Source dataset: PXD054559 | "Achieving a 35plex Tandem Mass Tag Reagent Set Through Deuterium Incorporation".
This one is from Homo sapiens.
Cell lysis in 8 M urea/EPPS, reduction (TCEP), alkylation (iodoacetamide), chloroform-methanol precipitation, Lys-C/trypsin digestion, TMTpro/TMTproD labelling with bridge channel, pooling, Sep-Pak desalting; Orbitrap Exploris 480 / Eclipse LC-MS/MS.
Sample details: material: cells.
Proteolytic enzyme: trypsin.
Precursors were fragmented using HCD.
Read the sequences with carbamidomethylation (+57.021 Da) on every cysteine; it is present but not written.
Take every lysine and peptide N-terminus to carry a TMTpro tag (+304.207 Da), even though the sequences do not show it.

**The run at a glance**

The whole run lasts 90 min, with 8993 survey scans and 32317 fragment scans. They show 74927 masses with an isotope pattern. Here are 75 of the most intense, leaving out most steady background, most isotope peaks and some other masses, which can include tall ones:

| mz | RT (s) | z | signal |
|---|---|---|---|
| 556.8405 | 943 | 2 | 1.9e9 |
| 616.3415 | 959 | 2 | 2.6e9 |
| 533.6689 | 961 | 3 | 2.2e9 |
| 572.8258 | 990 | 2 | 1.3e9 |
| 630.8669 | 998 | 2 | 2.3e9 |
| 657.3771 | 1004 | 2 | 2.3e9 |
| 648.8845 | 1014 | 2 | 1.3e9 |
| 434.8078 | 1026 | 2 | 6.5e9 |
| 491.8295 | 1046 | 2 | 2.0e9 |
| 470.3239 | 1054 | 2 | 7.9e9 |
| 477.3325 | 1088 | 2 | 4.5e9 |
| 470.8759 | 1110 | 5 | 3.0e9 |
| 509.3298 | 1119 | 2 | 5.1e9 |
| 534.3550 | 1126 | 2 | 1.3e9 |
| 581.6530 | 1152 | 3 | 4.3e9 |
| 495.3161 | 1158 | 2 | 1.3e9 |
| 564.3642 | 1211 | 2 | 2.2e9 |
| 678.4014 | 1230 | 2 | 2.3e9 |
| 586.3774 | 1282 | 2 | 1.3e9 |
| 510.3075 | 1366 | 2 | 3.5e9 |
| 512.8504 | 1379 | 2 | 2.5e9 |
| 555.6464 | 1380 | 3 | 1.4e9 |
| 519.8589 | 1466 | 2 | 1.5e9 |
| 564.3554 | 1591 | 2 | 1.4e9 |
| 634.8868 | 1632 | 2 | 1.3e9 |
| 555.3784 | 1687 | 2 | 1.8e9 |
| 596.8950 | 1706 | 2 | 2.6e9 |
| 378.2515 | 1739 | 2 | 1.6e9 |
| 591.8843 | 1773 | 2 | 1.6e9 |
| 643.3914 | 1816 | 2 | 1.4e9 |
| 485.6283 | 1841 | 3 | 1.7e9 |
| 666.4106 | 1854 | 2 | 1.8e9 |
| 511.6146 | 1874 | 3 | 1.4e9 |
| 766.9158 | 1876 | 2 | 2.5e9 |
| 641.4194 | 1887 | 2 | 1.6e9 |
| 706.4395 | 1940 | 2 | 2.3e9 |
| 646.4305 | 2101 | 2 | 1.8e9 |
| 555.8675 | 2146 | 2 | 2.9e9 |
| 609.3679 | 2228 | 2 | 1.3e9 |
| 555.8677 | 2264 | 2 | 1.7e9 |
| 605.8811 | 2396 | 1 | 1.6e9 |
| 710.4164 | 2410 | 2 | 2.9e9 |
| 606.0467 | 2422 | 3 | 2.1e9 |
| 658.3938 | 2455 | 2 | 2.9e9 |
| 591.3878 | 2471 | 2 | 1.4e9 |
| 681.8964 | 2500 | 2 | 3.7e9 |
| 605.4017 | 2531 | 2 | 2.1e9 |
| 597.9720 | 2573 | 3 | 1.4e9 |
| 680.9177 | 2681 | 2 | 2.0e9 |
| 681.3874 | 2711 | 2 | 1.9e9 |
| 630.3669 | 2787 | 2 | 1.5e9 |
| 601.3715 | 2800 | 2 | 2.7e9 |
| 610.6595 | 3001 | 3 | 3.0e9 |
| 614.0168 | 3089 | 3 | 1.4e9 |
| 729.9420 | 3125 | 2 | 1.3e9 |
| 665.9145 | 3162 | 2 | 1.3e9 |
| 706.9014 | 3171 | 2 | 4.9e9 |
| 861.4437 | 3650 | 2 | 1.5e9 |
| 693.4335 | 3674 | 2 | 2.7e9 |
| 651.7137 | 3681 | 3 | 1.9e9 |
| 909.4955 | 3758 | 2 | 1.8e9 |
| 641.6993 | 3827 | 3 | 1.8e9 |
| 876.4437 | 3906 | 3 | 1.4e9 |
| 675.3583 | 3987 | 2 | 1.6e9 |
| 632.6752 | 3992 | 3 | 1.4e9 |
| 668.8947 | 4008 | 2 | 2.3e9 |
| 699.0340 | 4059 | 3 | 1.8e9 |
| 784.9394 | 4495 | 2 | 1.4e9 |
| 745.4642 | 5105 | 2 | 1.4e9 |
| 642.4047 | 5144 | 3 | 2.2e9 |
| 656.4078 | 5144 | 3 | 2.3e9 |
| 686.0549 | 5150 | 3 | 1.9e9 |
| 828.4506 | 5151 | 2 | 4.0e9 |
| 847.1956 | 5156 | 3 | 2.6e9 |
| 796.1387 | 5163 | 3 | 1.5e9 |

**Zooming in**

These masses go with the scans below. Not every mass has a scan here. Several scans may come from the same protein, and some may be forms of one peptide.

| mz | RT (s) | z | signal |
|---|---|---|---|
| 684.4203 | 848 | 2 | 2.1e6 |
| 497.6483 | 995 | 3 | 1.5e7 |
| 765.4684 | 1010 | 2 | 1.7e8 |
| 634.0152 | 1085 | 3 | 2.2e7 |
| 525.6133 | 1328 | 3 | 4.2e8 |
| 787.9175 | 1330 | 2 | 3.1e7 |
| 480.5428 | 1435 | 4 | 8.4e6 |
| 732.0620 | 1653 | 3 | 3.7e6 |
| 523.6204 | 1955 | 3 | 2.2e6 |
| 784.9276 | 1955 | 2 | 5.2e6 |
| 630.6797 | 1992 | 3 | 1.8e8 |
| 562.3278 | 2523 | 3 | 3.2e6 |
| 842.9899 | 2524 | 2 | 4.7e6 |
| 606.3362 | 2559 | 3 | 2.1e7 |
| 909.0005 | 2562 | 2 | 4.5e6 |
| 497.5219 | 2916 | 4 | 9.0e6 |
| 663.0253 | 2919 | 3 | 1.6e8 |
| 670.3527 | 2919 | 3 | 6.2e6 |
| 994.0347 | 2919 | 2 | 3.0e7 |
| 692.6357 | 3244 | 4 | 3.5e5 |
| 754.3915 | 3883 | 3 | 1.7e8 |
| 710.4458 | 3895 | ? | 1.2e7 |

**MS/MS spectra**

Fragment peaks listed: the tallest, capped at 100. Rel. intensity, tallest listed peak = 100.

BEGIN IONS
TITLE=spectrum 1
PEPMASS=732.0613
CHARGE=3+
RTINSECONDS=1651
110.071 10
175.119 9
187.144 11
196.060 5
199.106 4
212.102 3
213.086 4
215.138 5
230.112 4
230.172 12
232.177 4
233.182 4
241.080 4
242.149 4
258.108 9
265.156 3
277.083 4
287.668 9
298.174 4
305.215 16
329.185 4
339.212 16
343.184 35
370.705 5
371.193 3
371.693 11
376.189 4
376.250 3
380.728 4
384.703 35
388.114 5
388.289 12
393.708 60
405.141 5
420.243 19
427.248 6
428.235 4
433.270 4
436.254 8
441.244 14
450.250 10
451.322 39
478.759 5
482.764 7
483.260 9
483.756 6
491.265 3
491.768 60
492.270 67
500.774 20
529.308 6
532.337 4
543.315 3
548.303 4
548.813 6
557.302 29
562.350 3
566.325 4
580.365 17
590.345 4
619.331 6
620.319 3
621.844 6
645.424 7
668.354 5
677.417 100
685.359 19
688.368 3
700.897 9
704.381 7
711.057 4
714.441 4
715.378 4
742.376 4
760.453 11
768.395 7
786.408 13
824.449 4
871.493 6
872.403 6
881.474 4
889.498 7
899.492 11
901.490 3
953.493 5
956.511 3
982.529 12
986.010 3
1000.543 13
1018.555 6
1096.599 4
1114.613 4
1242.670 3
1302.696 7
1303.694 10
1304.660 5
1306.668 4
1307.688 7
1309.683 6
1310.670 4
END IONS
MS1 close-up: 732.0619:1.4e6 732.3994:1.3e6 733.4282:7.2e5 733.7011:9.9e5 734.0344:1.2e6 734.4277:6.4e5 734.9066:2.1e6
Best candidate: DHQTITIQEM[+15.9949]PEK - 0.99
Assigned peaks:
677.417: y_3
492.270: b_6-H2O²⁺ iso1
393.708: b_4²⁺
491.768: b_6-H2O²⁺
451.322: y_1
343.184: b_3²⁺
384.703: b_4-H2O²⁺
557.302: b_2
500.774: b_6²⁺
420.243: b_1
685.359: b_3
580.365: y_2
339.212: y_3²⁺
305.215: whole tag
441.244: b_5-H2O²⁺
1000.543: b_6
786.408: b_4
982.529: b_6-H2O
187.144: int. TI-CO
899.492: b_5
760.453: y_4-CH4SO
110.071: Imm-H
450.250: b_5²⁺
258.108: int. QE
889.498: y_5-CH4SO
768.395: b_4-H2O
871.493: a_5
529.308: a_2
953.493: y_5
215.138: int. TI
824.449: y_4
1096.599: b_7-NH3
242.149: int. IQ
230.112: int. QT
371.193: int. IQE
212.102: int. QT-H2O
562.350: y_2-H2O

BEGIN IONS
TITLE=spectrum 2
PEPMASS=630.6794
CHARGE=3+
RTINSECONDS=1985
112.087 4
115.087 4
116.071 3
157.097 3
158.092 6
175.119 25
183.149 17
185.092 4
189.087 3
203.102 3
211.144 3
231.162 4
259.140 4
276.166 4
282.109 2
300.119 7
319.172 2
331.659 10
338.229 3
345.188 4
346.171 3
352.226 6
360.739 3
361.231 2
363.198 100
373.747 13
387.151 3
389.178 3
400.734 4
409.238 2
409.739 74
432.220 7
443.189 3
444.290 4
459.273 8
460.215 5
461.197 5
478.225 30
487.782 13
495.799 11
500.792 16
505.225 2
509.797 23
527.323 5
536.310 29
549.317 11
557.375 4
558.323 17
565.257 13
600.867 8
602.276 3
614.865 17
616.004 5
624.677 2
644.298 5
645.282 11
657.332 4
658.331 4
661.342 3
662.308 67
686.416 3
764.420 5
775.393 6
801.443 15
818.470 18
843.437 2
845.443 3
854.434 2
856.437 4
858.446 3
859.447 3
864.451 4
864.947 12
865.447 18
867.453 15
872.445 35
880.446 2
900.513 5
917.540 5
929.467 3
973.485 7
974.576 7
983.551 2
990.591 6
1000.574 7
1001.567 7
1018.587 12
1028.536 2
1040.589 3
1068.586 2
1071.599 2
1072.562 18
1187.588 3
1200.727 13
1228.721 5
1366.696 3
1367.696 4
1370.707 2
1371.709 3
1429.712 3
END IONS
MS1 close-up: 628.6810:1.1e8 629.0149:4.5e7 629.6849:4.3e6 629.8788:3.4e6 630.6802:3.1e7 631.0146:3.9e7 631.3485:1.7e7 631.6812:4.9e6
Best candidate: RIEDVTPIPSDSTR - 0.99
Assigned peaks:
363.198: y_3
409.739: b_4²⁺
662.308: y_6
872.445: y_8
478.225: y_4
175.119: y_1
509.797: b_6²⁺
1072.562: y_10
818.470: b_4
614.865: b_8²⁺
183.149: int. PI-CO
558.323: b_7²⁺
500.792: b_6-H2O²⁺
801.443: b_4-NH3
1200.727: a_8
565.257: y_5
1018.587: b_6
549.317: b_7-H2O²⁺
645.282: y_6-NH3
331.659: y_6²⁺
459.273: b_5²⁺
1001.567: b_6-NH3
1000.574: b_6-H2O
300.119: int. PSD
973.485: y_9
158.092: y_1-NH3
775.393: y_7
990.591: a_6
352.226: b_3²⁺
461.197: y_4-NH3
764.420: b_11²⁺
1228.721: b_8
644.298: y_6-H2O
460.215: y_4-H2O
917.540: b_5
900.513: b_5-NH3
557.375: b_2-NH3
259.140: y_2-NH3
112.087: Imm-R-NH3
231.162: b_1²⁺
345.188: y_3-H2O
276.166: y_2
400.734: b_4-H2O²⁺
185.092: int. PS
346.171: y_3-NH3
1187.588: y_11
211.144: int. PI
387.151: int. PSDS
1429.712: y_13
686.416: b_3-NH3
157.097: int. PS-CO
189.087: int. ST
854.434: y_8-H2O
624.677: prec-H2O³⁺
282.109: int. PSD-H2O

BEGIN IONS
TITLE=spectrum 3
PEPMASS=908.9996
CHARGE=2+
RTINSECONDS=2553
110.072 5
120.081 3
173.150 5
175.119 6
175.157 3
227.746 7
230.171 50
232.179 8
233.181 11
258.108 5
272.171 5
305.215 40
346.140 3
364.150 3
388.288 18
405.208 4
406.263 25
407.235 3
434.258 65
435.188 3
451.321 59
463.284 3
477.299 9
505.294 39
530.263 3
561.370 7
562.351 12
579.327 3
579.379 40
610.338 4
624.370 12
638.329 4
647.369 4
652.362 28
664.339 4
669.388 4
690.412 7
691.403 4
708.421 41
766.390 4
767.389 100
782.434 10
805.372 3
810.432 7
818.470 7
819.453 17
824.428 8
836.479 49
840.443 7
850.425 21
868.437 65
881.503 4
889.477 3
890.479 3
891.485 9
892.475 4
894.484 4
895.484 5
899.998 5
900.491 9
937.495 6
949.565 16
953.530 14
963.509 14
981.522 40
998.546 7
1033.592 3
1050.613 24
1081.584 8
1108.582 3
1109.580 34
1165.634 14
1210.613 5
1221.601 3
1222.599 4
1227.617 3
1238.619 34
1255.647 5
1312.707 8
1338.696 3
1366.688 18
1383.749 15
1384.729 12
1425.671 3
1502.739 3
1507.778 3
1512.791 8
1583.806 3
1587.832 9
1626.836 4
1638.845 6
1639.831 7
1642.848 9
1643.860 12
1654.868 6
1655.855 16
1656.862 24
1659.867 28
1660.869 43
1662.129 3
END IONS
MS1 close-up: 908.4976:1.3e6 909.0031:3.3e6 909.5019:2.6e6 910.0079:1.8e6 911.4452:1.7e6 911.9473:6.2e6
Best candidate: EAFDTIQEQK - 0.99
Assigned peaks:
767.389: b_4
434.258: b_1
868.437: b_5
451.321: y_1
836.479: y_4
708.421: y_3
981.522: b_6
305.215: whole tag
579.379: y_2
505.294: b_2
1238.619: b_8
1109.580: b_7
652.362: b_3
406.263: a_1
1050.613: y_6
850.425: b_5-H2O
1366.688: b_9
819.453: y_4-NH3
949.565: y_5
1383.749: y_9
1165.634: y_7
953.530: a_6
963.509: b_6-H2O
624.370: a_3
562.351: y_2-NH3
477.299: a_2
900.491: prec-NH3²⁺
1081.584: a_7
1312.707: y_8
690.412: y_3-H2O
818.470: y_4-H2O
840.443: a_5
561.370: y_2-H2O
258.108: int. QE
899.998: prec-H2O²⁺
1222.599: b_8-NH3 iso1
1221.601: b_8-NH3
435.188: int. AFDT
1033.592: y_6-NH3
346.140: int. FDT-H2O
364.150: int. FDT
120.081: Imm-F

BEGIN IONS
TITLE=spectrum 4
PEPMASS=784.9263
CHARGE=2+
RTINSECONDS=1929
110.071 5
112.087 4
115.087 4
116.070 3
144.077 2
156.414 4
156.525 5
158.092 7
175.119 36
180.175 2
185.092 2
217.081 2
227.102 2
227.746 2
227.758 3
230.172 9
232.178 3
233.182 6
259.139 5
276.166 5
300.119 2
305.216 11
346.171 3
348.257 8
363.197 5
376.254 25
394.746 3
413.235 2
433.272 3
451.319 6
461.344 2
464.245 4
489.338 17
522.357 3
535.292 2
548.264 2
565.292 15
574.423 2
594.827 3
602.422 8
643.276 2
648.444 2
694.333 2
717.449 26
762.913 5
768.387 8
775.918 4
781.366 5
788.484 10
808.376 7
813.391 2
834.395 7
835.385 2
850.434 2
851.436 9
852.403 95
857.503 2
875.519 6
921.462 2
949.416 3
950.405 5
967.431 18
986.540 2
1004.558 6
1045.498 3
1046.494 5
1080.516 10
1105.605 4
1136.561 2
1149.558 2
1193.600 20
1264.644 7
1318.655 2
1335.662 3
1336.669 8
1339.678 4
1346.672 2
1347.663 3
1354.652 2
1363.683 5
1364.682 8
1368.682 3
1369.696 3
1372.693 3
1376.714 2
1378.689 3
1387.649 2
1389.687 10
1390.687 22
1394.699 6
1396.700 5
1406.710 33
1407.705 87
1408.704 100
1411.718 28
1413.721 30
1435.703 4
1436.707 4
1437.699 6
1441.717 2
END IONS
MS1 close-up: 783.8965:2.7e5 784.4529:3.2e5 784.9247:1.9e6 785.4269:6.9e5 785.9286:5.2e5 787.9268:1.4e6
Best candidate: ALLDASETTSTR - 0.99
Assigned peaks:
852.403: y_8
175.119: y_1
717.449: b_4
376.254: b_1
1193.600: y_11
967.431: y_9
489.338: b_2
565.292: y_5
305.216: whole tag
1080.516: y_10
788.484: b_5
602.422: b_3
348.257: a_1
834.395: y_8-H2O
158.092: y_1-NH3
1004.558: b_7
875.519: b_6
781.366: y_7
276.166: y_2
259.139: y_2-NH3
363.197: y_3
950.405: y_9-NH3
1105.605: b_8
464.245: y_4
112.087: Imm-R-NH3
775.918: prec-H2O²⁺
346.171: y_3-NH3
949.416: y_9-H2O
986.540: b_7-H2O
835.385: y_8-NH3
1376.714: b_11-H2O
461.344: a_2
694.333: y_6
574.423: a_3
217.081: int. SE
548.264: y_5-NH3
857.503: b_6-H2O

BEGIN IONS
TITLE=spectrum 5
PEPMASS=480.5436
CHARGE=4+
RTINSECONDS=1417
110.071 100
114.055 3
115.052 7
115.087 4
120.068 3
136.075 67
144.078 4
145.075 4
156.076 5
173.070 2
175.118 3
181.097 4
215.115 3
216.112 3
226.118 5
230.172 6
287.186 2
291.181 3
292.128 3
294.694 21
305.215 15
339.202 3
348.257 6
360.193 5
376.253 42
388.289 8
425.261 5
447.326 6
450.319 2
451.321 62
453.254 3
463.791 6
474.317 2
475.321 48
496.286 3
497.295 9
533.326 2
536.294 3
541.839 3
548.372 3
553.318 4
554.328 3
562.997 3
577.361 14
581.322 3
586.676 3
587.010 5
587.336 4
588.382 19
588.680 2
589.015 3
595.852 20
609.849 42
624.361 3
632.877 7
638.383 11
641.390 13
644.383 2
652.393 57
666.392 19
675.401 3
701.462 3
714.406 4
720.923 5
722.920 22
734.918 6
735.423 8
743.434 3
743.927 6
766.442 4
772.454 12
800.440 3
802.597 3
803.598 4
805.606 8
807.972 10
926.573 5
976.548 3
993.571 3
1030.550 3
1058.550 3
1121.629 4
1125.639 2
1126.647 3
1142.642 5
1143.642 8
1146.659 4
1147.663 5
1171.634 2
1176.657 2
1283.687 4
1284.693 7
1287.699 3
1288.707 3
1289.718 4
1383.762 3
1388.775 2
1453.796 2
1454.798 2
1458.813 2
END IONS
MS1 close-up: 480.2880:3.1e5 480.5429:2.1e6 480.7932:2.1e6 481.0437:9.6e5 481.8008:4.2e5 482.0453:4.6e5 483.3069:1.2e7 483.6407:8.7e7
Best candidate: AVYQARPQLHK - 0.99
Assigned peaks:
110.071: Imm-H
136.075: Imm-Y
451.321: y_1
475.321: b_2
609.849: b_8²⁺
376.253: b_1
722.920: y_9²⁺
294.694: y_2²⁺
588.382: y_2
666.392: b_9²⁺
305.215: whole tag
577.361: y_7²⁺
641.390: y_8²⁺
772.454: y_10²⁺
638.383: b_3
497.295: b_6²⁺
735.423: b_10²⁺ iso1
632.877: y_8-NH3²⁺
348.257: a_1
463.791: y_5²⁺
447.326: a_2
734.918: b_10²⁺
226.118: int. PQ
926.573: y_5
766.442: b_4
714.406: y_9-NH3²⁺
292.128: int. YQ
993.571: b_6
976.548: b_6-NH3
701.462: y_3
453.254: int. QARP
339.202: int. PQL
541.839: y_6²⁺
533.326: y_6-NH3²⁺

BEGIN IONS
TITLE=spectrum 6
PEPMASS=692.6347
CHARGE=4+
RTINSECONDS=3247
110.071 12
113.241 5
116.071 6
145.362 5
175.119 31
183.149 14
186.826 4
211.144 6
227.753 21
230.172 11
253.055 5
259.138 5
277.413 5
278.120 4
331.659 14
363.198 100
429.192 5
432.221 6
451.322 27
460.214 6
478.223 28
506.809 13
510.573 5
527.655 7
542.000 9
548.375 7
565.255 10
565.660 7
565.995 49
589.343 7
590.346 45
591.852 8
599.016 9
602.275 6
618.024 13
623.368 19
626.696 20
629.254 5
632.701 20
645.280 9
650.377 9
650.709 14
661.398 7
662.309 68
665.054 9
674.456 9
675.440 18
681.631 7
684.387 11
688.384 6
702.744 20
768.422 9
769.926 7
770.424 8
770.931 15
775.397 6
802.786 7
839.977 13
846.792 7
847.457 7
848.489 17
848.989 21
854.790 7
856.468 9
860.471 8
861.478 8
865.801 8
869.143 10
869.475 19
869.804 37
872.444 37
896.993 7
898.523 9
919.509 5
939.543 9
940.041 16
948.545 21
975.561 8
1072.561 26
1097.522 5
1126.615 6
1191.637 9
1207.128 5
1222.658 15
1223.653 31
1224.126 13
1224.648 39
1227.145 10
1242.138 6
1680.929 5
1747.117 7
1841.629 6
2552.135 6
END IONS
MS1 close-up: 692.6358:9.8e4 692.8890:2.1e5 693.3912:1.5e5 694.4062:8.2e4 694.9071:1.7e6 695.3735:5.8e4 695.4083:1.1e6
Against scan 2, this peptide measures about 877.49 Da heavier. Recurring here: that scan's y_3, y_4, y_5, y_6, y_6²⁺, y_7, y_8 and y_10. Shifted by that mass, divided by the ion's charge: that scan's b_4²⁺ to 848.489 (b_10²⁺ here), b_6²⁺ to 948.545 (b_12²⁺ here).
Best candidate: SGMKIGRIEDVTPIPSDSTR - 0.99
Assigned peaks:
363.198: y_3
662.309: y_6
565.995: b_10³⁺
872.444: y_8
175.119: y_1
478.223: y_4
1072.561: y_10
848.989: b_10²⁺ iso1
948.545: b_12²⁺
702.744: b_14³⁺
632.701: b_12³⁺
848.489: b_10²⁺
940.041: b_12-NH3²⁺
183.149: int. PI-CO
331.659: y_6²⁺
506.809: b_4²⁺
839.977: b_10-NH3²⁺
565.255: y_5
645.280: y_6-NH3
599.016: b_11³⁺
939.543: b_12-H2O²⁺
665.054: b_13³⁺
527.655: b_9³⁺
661.398: b_7-NH3²⁺
460.214: y_4-H2O
211.144: int. PI
688.384: prec-NH3⁴⁺
775.397: y_7
259.138: y_2-NH3

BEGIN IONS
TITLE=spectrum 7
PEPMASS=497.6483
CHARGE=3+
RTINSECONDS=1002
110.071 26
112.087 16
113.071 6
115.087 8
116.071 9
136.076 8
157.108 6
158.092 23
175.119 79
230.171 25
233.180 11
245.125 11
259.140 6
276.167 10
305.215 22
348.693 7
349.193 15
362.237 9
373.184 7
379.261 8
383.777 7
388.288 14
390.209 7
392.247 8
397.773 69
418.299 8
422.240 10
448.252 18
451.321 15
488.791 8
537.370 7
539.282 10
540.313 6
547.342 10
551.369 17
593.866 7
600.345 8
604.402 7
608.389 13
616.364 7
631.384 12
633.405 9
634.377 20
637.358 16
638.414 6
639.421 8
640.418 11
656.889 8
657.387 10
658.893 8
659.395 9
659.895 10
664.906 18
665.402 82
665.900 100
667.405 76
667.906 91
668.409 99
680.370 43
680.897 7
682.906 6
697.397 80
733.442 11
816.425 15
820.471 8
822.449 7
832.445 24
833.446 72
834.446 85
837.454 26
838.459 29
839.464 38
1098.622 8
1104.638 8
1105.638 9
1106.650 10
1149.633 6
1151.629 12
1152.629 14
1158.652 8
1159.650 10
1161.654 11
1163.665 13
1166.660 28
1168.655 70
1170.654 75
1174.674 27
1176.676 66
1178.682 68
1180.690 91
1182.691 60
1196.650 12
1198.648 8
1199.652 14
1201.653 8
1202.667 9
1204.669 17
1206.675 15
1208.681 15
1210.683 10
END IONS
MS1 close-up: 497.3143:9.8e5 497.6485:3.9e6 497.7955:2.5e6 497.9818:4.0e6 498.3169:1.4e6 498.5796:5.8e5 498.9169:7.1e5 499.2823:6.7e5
Best candidate: GKPPLNTR - 0.99
Assigned peaks:
697.397: y_6
175.119: y_1
397.773: b_2²⁺
680.370: y_6-NH3
158.092: y_1-NH3
305.215: whole tag
551.369: b_5²⁺
112.087: Imm-R-NH3
608.389: b_6²⁺
276.167: y_2
362.237: b_1
600.345: y_5
390.209: y_3
373.184: y_3-NH3
259.140: y_2-NH3
157.108: y_1-H2O

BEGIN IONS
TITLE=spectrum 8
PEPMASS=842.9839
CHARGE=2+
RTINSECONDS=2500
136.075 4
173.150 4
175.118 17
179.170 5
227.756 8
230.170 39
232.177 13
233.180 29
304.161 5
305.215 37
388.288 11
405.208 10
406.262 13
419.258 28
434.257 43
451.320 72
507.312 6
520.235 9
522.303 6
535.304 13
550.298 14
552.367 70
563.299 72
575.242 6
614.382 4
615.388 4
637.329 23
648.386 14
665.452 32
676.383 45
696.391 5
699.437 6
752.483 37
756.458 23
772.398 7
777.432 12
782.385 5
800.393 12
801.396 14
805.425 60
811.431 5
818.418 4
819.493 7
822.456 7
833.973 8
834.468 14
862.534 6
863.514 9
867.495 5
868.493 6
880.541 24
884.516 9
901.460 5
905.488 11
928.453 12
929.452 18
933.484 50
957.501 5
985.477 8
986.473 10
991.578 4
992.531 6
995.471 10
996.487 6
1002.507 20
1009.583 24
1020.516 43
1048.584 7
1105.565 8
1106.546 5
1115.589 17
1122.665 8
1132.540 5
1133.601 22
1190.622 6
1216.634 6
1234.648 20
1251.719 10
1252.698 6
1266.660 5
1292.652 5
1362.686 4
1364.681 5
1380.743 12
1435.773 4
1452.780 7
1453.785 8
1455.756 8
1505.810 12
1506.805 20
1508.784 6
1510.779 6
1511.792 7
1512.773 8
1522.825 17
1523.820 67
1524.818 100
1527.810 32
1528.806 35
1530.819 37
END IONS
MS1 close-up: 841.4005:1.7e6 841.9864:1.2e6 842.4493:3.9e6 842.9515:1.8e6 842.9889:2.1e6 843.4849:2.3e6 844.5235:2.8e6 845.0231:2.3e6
Best candidate: EEIEQSLTK - 0.99
Assigned peaks:
451.320: y_1
563.299: b_2
552.367: y_2
805.425: b_4
933.484: b_5
676.383: b_3
1020.516: b_6
434.257: b_1
752.483: y_4
305.215: whole tag
665.452: y_3
1009.583: y_6
880.541: y_5
1133.601: b_7
1234.648: b_8
1002.507: b_6-H2O
1115.589: b_7-H2O
834.468: prec-NH3²⁺
648.386: a_3
406.262: a_1
535.304: a_2
777.432: a_4
905.488: a_5
1251.719: y_8
863.514: y_5-NH3
1122.665: y_7
833.973: prec-H2O²⁺
1216.634: b_8-H2O
862.534: y_5-H2O
991.578: y_6-H2O

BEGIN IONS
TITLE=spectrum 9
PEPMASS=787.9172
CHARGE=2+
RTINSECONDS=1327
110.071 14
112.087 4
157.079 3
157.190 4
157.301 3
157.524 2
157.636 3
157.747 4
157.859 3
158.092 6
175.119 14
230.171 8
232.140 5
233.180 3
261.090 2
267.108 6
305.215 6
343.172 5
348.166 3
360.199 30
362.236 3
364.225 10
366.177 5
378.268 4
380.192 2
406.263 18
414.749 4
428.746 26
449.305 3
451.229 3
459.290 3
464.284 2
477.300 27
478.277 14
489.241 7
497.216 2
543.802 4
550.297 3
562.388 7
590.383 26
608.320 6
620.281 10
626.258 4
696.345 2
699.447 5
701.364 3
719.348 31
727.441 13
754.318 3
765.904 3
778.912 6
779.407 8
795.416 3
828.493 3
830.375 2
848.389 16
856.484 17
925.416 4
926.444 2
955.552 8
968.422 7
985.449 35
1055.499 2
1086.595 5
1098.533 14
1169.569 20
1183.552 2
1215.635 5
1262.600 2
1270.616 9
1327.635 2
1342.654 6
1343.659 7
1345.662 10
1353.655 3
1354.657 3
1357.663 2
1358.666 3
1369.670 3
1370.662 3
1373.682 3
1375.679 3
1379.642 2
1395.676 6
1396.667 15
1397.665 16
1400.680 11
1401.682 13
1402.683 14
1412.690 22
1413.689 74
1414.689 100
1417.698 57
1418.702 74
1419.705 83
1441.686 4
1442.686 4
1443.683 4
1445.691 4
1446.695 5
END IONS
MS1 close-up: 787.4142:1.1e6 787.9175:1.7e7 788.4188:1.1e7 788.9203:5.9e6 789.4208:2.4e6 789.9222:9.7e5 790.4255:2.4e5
Best candidate: TAIHEVMEQGR - 0.99
Assigned peaks:
985.449: y_8
719.348: y_6
360.199: y_3
477.300: b_2
428.746: b_5²⁺
590.383: b_3
1169.569: y_10
406.263: b_1
856.484: b_5
848.389: y_7
175.119: y_1
1098.533: y_9
478.277: b_6²⁺
110.071: Imm-H
727.441: b_4
620.281: y_5
779.407: prec-NH3²⁺
955.552: b_6
562.388: a_3
489.241: y_4
968.422: y_8-NH3
305.215: whole tag
608.320: b_8²⁺
778.912: prec-H2O²⁺
158.092: y_1-NH3
232.140: y_2
1086.595: b_7
1215.635: b_8
699.447: a_4
366.177: int. HEV
343.172: y_3-NH3
112.087: Imm-R-NH3
378.268: a_1
543.802: b_7²⁺
449.305: a_2
828.493: a_5
459.290: b_2-H2O
451.229: int. AIHE
348.166: int. HEV-H2O
497.216: int. HEVM
380.192: int. IHE
830.375: y_7-H2O

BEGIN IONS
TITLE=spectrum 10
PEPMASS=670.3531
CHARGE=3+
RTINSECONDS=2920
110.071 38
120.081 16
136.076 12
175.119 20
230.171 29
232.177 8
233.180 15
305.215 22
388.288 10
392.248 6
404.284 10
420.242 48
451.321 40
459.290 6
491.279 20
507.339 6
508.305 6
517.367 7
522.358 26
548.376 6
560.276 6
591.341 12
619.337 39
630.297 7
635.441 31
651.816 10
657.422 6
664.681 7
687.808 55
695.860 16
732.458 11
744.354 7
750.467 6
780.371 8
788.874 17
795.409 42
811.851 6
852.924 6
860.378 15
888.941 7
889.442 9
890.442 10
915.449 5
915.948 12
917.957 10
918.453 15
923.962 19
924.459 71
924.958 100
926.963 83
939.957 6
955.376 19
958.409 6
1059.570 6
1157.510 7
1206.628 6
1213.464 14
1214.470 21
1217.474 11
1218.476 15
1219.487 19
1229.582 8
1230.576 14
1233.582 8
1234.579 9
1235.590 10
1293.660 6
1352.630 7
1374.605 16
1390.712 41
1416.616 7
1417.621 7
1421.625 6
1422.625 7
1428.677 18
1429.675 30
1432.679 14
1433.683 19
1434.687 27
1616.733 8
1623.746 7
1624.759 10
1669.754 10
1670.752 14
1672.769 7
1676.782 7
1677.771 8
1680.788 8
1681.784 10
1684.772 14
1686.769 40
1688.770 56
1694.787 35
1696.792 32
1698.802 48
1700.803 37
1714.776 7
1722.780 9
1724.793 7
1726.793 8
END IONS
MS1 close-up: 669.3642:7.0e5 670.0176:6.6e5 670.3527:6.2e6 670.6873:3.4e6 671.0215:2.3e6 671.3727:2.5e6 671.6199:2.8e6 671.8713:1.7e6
Best candidate: DAQPSFSAEDIAK plus a sodium ion in place of a proton (+21.982 Da), site not determined - 0.90
Assigned peaks:
420.242: b_1
795.409: y_12²⁺
1390.712: y_10
451.321: y_1
619.337: b_3
635.441: y_3
522.358: y_2
305.215: whole tag
491.279: b_2
1374.605: b_10
120.081: Imm-F
695.860: y_10²⁺
591.341: a_3
732.458: y_4-H2O
664.681: prec-NH3³⁺
1293.660: y_9
750.467: y_4
1059.570: y_7
392.248: a_1
1206.628: y_8

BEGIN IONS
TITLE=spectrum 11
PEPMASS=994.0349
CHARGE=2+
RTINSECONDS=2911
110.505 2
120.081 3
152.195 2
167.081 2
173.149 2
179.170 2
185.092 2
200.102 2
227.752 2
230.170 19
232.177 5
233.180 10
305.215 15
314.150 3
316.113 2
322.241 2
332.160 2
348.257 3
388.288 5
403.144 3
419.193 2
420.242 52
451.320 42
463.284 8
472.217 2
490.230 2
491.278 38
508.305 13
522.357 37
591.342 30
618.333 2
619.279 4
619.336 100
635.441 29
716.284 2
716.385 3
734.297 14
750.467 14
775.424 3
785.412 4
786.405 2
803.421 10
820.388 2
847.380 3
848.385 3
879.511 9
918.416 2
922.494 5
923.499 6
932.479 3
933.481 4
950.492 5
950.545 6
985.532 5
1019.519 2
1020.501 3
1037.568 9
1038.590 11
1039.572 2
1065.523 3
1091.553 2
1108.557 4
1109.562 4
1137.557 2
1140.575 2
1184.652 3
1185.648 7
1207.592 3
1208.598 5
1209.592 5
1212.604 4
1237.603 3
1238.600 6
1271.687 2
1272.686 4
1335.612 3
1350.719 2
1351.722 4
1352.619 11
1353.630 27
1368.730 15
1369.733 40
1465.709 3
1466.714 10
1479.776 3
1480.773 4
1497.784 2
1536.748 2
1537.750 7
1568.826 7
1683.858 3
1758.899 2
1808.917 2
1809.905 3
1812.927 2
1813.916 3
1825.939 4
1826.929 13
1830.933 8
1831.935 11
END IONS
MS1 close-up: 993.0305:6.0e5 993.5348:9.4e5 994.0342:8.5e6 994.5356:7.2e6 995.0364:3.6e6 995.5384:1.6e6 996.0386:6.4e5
Relative to scan 10, this peptide measures about 21.98 Da lighter. Recurring here: that scan's b_1, b_2, b_3, y_1, y_2, y_3 and y_4. Moved by the same mass: scan 10's b_10 to 1352.619, y_8 to 1184.652, y_9 to 1271.687, y_10 to 1368.730.
Best candidate: DAQPSFSAEDIAK - 0.99
Assigned peaks:
619.336: b_3
420.242: b_1
451.320: y_1
491.278: b_2
522.357: y_2
591.342: a_3
635.441: y_3
1368.730: y_10
305.215: whole tag
750.467: y_4
1352.619: b_10
803.421: b_5
879.511: y_5
463.284: a_2
950.545: y_6
923.499: a_6 iso1
922.494: a_6
950.492: b_6
1109.562: b_8 iso1
785.412: b_5-H2O
933.481: b_6-H2O iso1
1108.557: b_8
1480.773: y_11-NH3 iso1
1237.603: b_9
1184.652: y_8
932.479: b_6-H2O
716.385: b_4
120.081: Imm-F
1335.612: b_10-NH3
775.424: a_5
314.150: int. PSF-H2O
1465.709: b_11
1020.501: b_7-NH3
1479.776: y_11-NH3
403.144: int. SAED
419.193: int. PSFS
1271.687: y_9
185.092: int. PS
490.230: int. PSFSA
1536.748: b_12
332.160: int. PSF
316.113: int. AED
1350.719: y_10-H2O
167.081: int. PS-H2O
200.102: int. AQ
1019.519: b_7-H2O

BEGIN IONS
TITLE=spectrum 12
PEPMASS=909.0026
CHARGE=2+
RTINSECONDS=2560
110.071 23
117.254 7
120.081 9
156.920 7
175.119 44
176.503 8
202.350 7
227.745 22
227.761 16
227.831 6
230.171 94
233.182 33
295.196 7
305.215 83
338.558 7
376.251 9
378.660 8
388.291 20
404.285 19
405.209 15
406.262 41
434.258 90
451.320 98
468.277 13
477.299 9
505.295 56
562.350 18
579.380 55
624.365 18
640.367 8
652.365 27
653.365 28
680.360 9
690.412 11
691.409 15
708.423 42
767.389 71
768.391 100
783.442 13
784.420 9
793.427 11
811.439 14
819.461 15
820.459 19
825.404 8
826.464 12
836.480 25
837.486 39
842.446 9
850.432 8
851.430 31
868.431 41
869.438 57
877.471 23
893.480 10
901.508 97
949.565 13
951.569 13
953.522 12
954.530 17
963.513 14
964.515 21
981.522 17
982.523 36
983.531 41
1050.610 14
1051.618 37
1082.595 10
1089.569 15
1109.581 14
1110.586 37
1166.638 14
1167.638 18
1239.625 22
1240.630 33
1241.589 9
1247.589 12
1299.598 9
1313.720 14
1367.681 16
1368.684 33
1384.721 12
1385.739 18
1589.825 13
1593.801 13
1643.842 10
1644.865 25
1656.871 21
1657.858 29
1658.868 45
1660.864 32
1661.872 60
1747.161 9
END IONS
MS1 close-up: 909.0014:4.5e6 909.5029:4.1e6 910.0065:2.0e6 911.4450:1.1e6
The same precursor as scan 3 and at about the same time. Shared peaks include scan 3's b_6, b_7, y_1, y_2, y_3, y_4, y_5 and y_6.
Best candidate: EAFDTIQEQK - 0.99
Assigned peaks:
451.320: y_1
434.258: b_1
305.215: whole tag
767.389: b_4
505.295: b_2
579.380: y_2
708.423: y_3
406.262: a_1
868.431: b_5
652.365: b_3
836.480: y_4
624.365: a_3
562.350: y_2-NH3
981.522: b_6
819.461: y_4-NH3
1050.610: y_6
963.513: b_6-H2O
1109.581: b_7
949.565: y_5
953.522: a_6
690.412: y_3-H2O
477.299: a_2
120.081: Imm-F
850.432: b_5-H2O

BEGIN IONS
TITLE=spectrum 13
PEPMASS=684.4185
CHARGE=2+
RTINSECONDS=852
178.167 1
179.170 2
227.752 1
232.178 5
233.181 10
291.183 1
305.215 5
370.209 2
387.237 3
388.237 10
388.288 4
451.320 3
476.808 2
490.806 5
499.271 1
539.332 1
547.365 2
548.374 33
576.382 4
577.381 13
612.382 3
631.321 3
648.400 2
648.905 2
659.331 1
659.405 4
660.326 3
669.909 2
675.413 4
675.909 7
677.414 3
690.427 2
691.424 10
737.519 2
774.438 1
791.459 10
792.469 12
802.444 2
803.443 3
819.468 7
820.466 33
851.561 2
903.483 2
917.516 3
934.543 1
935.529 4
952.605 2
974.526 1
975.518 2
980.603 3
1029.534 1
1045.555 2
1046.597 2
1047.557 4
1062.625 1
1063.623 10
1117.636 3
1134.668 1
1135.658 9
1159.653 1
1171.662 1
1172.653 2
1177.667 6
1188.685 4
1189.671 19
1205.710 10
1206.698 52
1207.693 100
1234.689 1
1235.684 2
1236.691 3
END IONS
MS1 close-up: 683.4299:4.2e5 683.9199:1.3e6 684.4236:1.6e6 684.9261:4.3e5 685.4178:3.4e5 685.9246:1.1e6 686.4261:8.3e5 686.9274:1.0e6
Best candidate: none found

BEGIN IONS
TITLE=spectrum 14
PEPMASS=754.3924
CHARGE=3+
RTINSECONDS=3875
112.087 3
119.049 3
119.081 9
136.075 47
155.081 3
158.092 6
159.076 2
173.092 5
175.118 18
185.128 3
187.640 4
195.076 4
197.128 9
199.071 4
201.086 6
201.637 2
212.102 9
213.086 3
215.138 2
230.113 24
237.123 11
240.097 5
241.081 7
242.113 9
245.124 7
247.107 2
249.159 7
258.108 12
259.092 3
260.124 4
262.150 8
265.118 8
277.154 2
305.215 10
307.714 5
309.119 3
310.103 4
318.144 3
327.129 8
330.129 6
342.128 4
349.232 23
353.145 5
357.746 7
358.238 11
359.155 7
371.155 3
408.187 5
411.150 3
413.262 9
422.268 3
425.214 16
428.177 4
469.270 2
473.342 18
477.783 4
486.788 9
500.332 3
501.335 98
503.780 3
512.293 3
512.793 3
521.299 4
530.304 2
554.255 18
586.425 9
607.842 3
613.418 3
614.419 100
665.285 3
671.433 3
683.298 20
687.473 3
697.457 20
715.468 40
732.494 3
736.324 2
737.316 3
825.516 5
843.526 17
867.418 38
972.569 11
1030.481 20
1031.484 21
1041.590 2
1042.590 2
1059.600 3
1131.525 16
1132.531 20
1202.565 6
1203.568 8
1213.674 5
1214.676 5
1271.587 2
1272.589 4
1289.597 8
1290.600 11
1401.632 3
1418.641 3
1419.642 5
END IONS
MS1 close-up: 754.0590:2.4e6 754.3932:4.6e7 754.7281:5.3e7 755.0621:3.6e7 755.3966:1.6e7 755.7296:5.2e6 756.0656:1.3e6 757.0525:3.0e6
Best candidate: PVLTQESATYIAEEYSR - 0.99
Assigned peaks:
614.419: b_3
501.335: b_2
136.075: Imm-Y
715.468: b_4
867.418: y_7
230.113: int. TQ
1031.484: y_8 iso1
683.298: y_5
1030.481: y_8
697.457: b_4-H2O
1132.531: y_9 iso1
554.255: y_4
175.118: y_1
473.342: a_2
843.526: b_5
1131.525: y_9
425.214: y_3
258.108: int. QE
1290.600: y_11 iso1
237.123: int. TY-CO
972.569: b_6
305.215: whole tag
197.128: int. LT-H2O
242.113: int. SAT-H2O
586.425: a_3
212.102: int. TQ-H2O
262.150: y_2
1203.568: y_10 iso1
265.118: int. TY
1289.597: y_11
245.124: y_2-NH3
241.081: int. EE-H2O
359.155: int. TQE
249.159: int. YI-CO
330.129: int. AEE
201.086: int. AE
1202.565: y_10
158.092: y_1-NH3
408.187: y_3-NH3
1214.676: b_9-H2O iso1
173.092: int. AT
240.097: int. QE-H2O
825.516: b_5-H2O
1213.674: b_9-H2O
260.124: int. SAT
259.092: int. EE
1059.600: b_7
155.081: int. AT-H2O
1418.641: y_12
665.285: y_5-H2O
185.128: int. IA
687.473: a_4
112.087: Imm-R-NH3
737.316: y_6-NH3
736.324: y_6-H2O
1271.587: y_11-H2O
277.154: int. YI
215.138: int. LT
159.076: int. SA
1042.590: b_7-H2O iso1
1041.590: b_7-H2O
247.107: int. TY-H2O

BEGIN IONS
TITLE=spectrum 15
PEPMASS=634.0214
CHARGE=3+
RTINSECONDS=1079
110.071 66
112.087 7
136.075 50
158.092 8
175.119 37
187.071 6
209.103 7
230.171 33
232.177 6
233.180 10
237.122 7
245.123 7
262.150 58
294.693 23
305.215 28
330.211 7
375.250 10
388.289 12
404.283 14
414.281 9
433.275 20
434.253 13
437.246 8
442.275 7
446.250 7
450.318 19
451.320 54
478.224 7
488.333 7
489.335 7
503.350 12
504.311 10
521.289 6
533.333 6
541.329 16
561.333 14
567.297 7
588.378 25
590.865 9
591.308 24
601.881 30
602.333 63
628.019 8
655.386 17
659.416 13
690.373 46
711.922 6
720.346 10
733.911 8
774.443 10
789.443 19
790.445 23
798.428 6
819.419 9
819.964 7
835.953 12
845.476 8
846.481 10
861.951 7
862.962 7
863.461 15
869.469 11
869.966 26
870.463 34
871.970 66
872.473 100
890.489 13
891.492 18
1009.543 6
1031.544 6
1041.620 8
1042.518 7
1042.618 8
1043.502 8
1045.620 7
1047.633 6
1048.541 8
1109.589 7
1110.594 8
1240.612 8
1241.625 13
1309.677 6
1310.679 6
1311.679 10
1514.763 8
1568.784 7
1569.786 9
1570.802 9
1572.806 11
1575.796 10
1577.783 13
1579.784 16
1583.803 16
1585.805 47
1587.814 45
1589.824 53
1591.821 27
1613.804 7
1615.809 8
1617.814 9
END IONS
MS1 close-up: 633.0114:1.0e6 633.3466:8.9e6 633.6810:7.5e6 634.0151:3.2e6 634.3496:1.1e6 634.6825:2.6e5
Best candidate: ESQKVELSESR - 0.90
Assigned peaks:
262.150: y_2
175.119: y_1
305.215: whole tag
591.308: y_5
655.386: b_6²⁺
541.329: b_4²⁺
434.253: b_1
720.346: y_6
590.865: b_5²⁺
819.419: y_7
733.911: y_10²⁺
158.092: y_1-NH3
628.019: prec-H2O³⁺
245.123: y_2-NH3
819.964: b_9²⁺
478.224: y_4
112.087: Imm-R-NH3
711.922: b_7²⁺
521.289: b_2

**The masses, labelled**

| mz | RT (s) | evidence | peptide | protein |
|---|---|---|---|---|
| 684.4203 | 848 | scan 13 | unlabelled | - |
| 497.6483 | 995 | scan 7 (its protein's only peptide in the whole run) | GKPPLNTR | HMOX1 (rests on one peptide) |
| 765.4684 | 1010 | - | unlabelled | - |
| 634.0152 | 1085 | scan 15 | ESQKVELSESR | MCM3 |
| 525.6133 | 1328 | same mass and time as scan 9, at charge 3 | TAIHEVMEQGR | MCM3 |
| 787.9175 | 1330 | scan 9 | TAIHEVMEQGR | MCM3 |
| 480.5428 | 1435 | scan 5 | AVYQARPQLHK | TRIM25 |
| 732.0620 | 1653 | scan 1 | DHQTITIQEM[+15.9949]PEK | MCM3 |
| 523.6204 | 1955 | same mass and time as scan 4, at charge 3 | ALLDASETTSTR | TRIM25 |
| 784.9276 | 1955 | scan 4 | ALLDASETTSTR | TRIM25 |
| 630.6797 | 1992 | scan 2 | RIEDVTPIPSDSTR | RPS14 |
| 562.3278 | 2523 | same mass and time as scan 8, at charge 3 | EEIEQSLTK | TRIM25 |
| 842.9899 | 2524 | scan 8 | EEIEQSLTK | TRIM25 |
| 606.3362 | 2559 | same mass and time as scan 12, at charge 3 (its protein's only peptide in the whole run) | EAFDTIQEQK | SASS6 (rests on one peptide) |
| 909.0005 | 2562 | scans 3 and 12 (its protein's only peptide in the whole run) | EAFDTIQEQK | SASS6 (rests on one peptide) |
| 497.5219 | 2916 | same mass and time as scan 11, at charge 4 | DAQPSFSAEDIAK | MCM3 |
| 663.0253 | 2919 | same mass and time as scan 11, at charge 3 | DAQPSFSAEDIAK | MCM3 |
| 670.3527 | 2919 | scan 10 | DAQPSFSAEDIAK and a sodium ion in place of a proton (+21.982 Da), position not fixed by the fragments | MCM3 |
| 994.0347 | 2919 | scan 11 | DAQPSFSAEDIAK | MCM3 |
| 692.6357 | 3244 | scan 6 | SGMKIGRIEDVTPIPSDSTR | RPS14 |
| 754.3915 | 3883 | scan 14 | PVLTQESATYIAEEYSR | MCM3 |
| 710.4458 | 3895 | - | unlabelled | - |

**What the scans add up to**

- Scans 1, 9, 10, 11, 14 and 15: 5 peptides of DNA replication licensing factor MCM3 (MCM3, P25205). These scans cover residues 195-207, 271-283, 420-430, 580-596 and 733-743 of its 808 residues.
- Scans 2 and 6: 2 peptides of Small ribosomal subunit protein uS11 (RPS14, P62263). These scans cover residues 122-141 of its 151 residues.
- Scans 4, 5 and 8: 3 peptides of E3 ubiquitin/ISG15 ligase TRIM25 (TRIM25, Q14258). These scans cover residues 55-65, 250-261 and 293-301 of its 630 residues.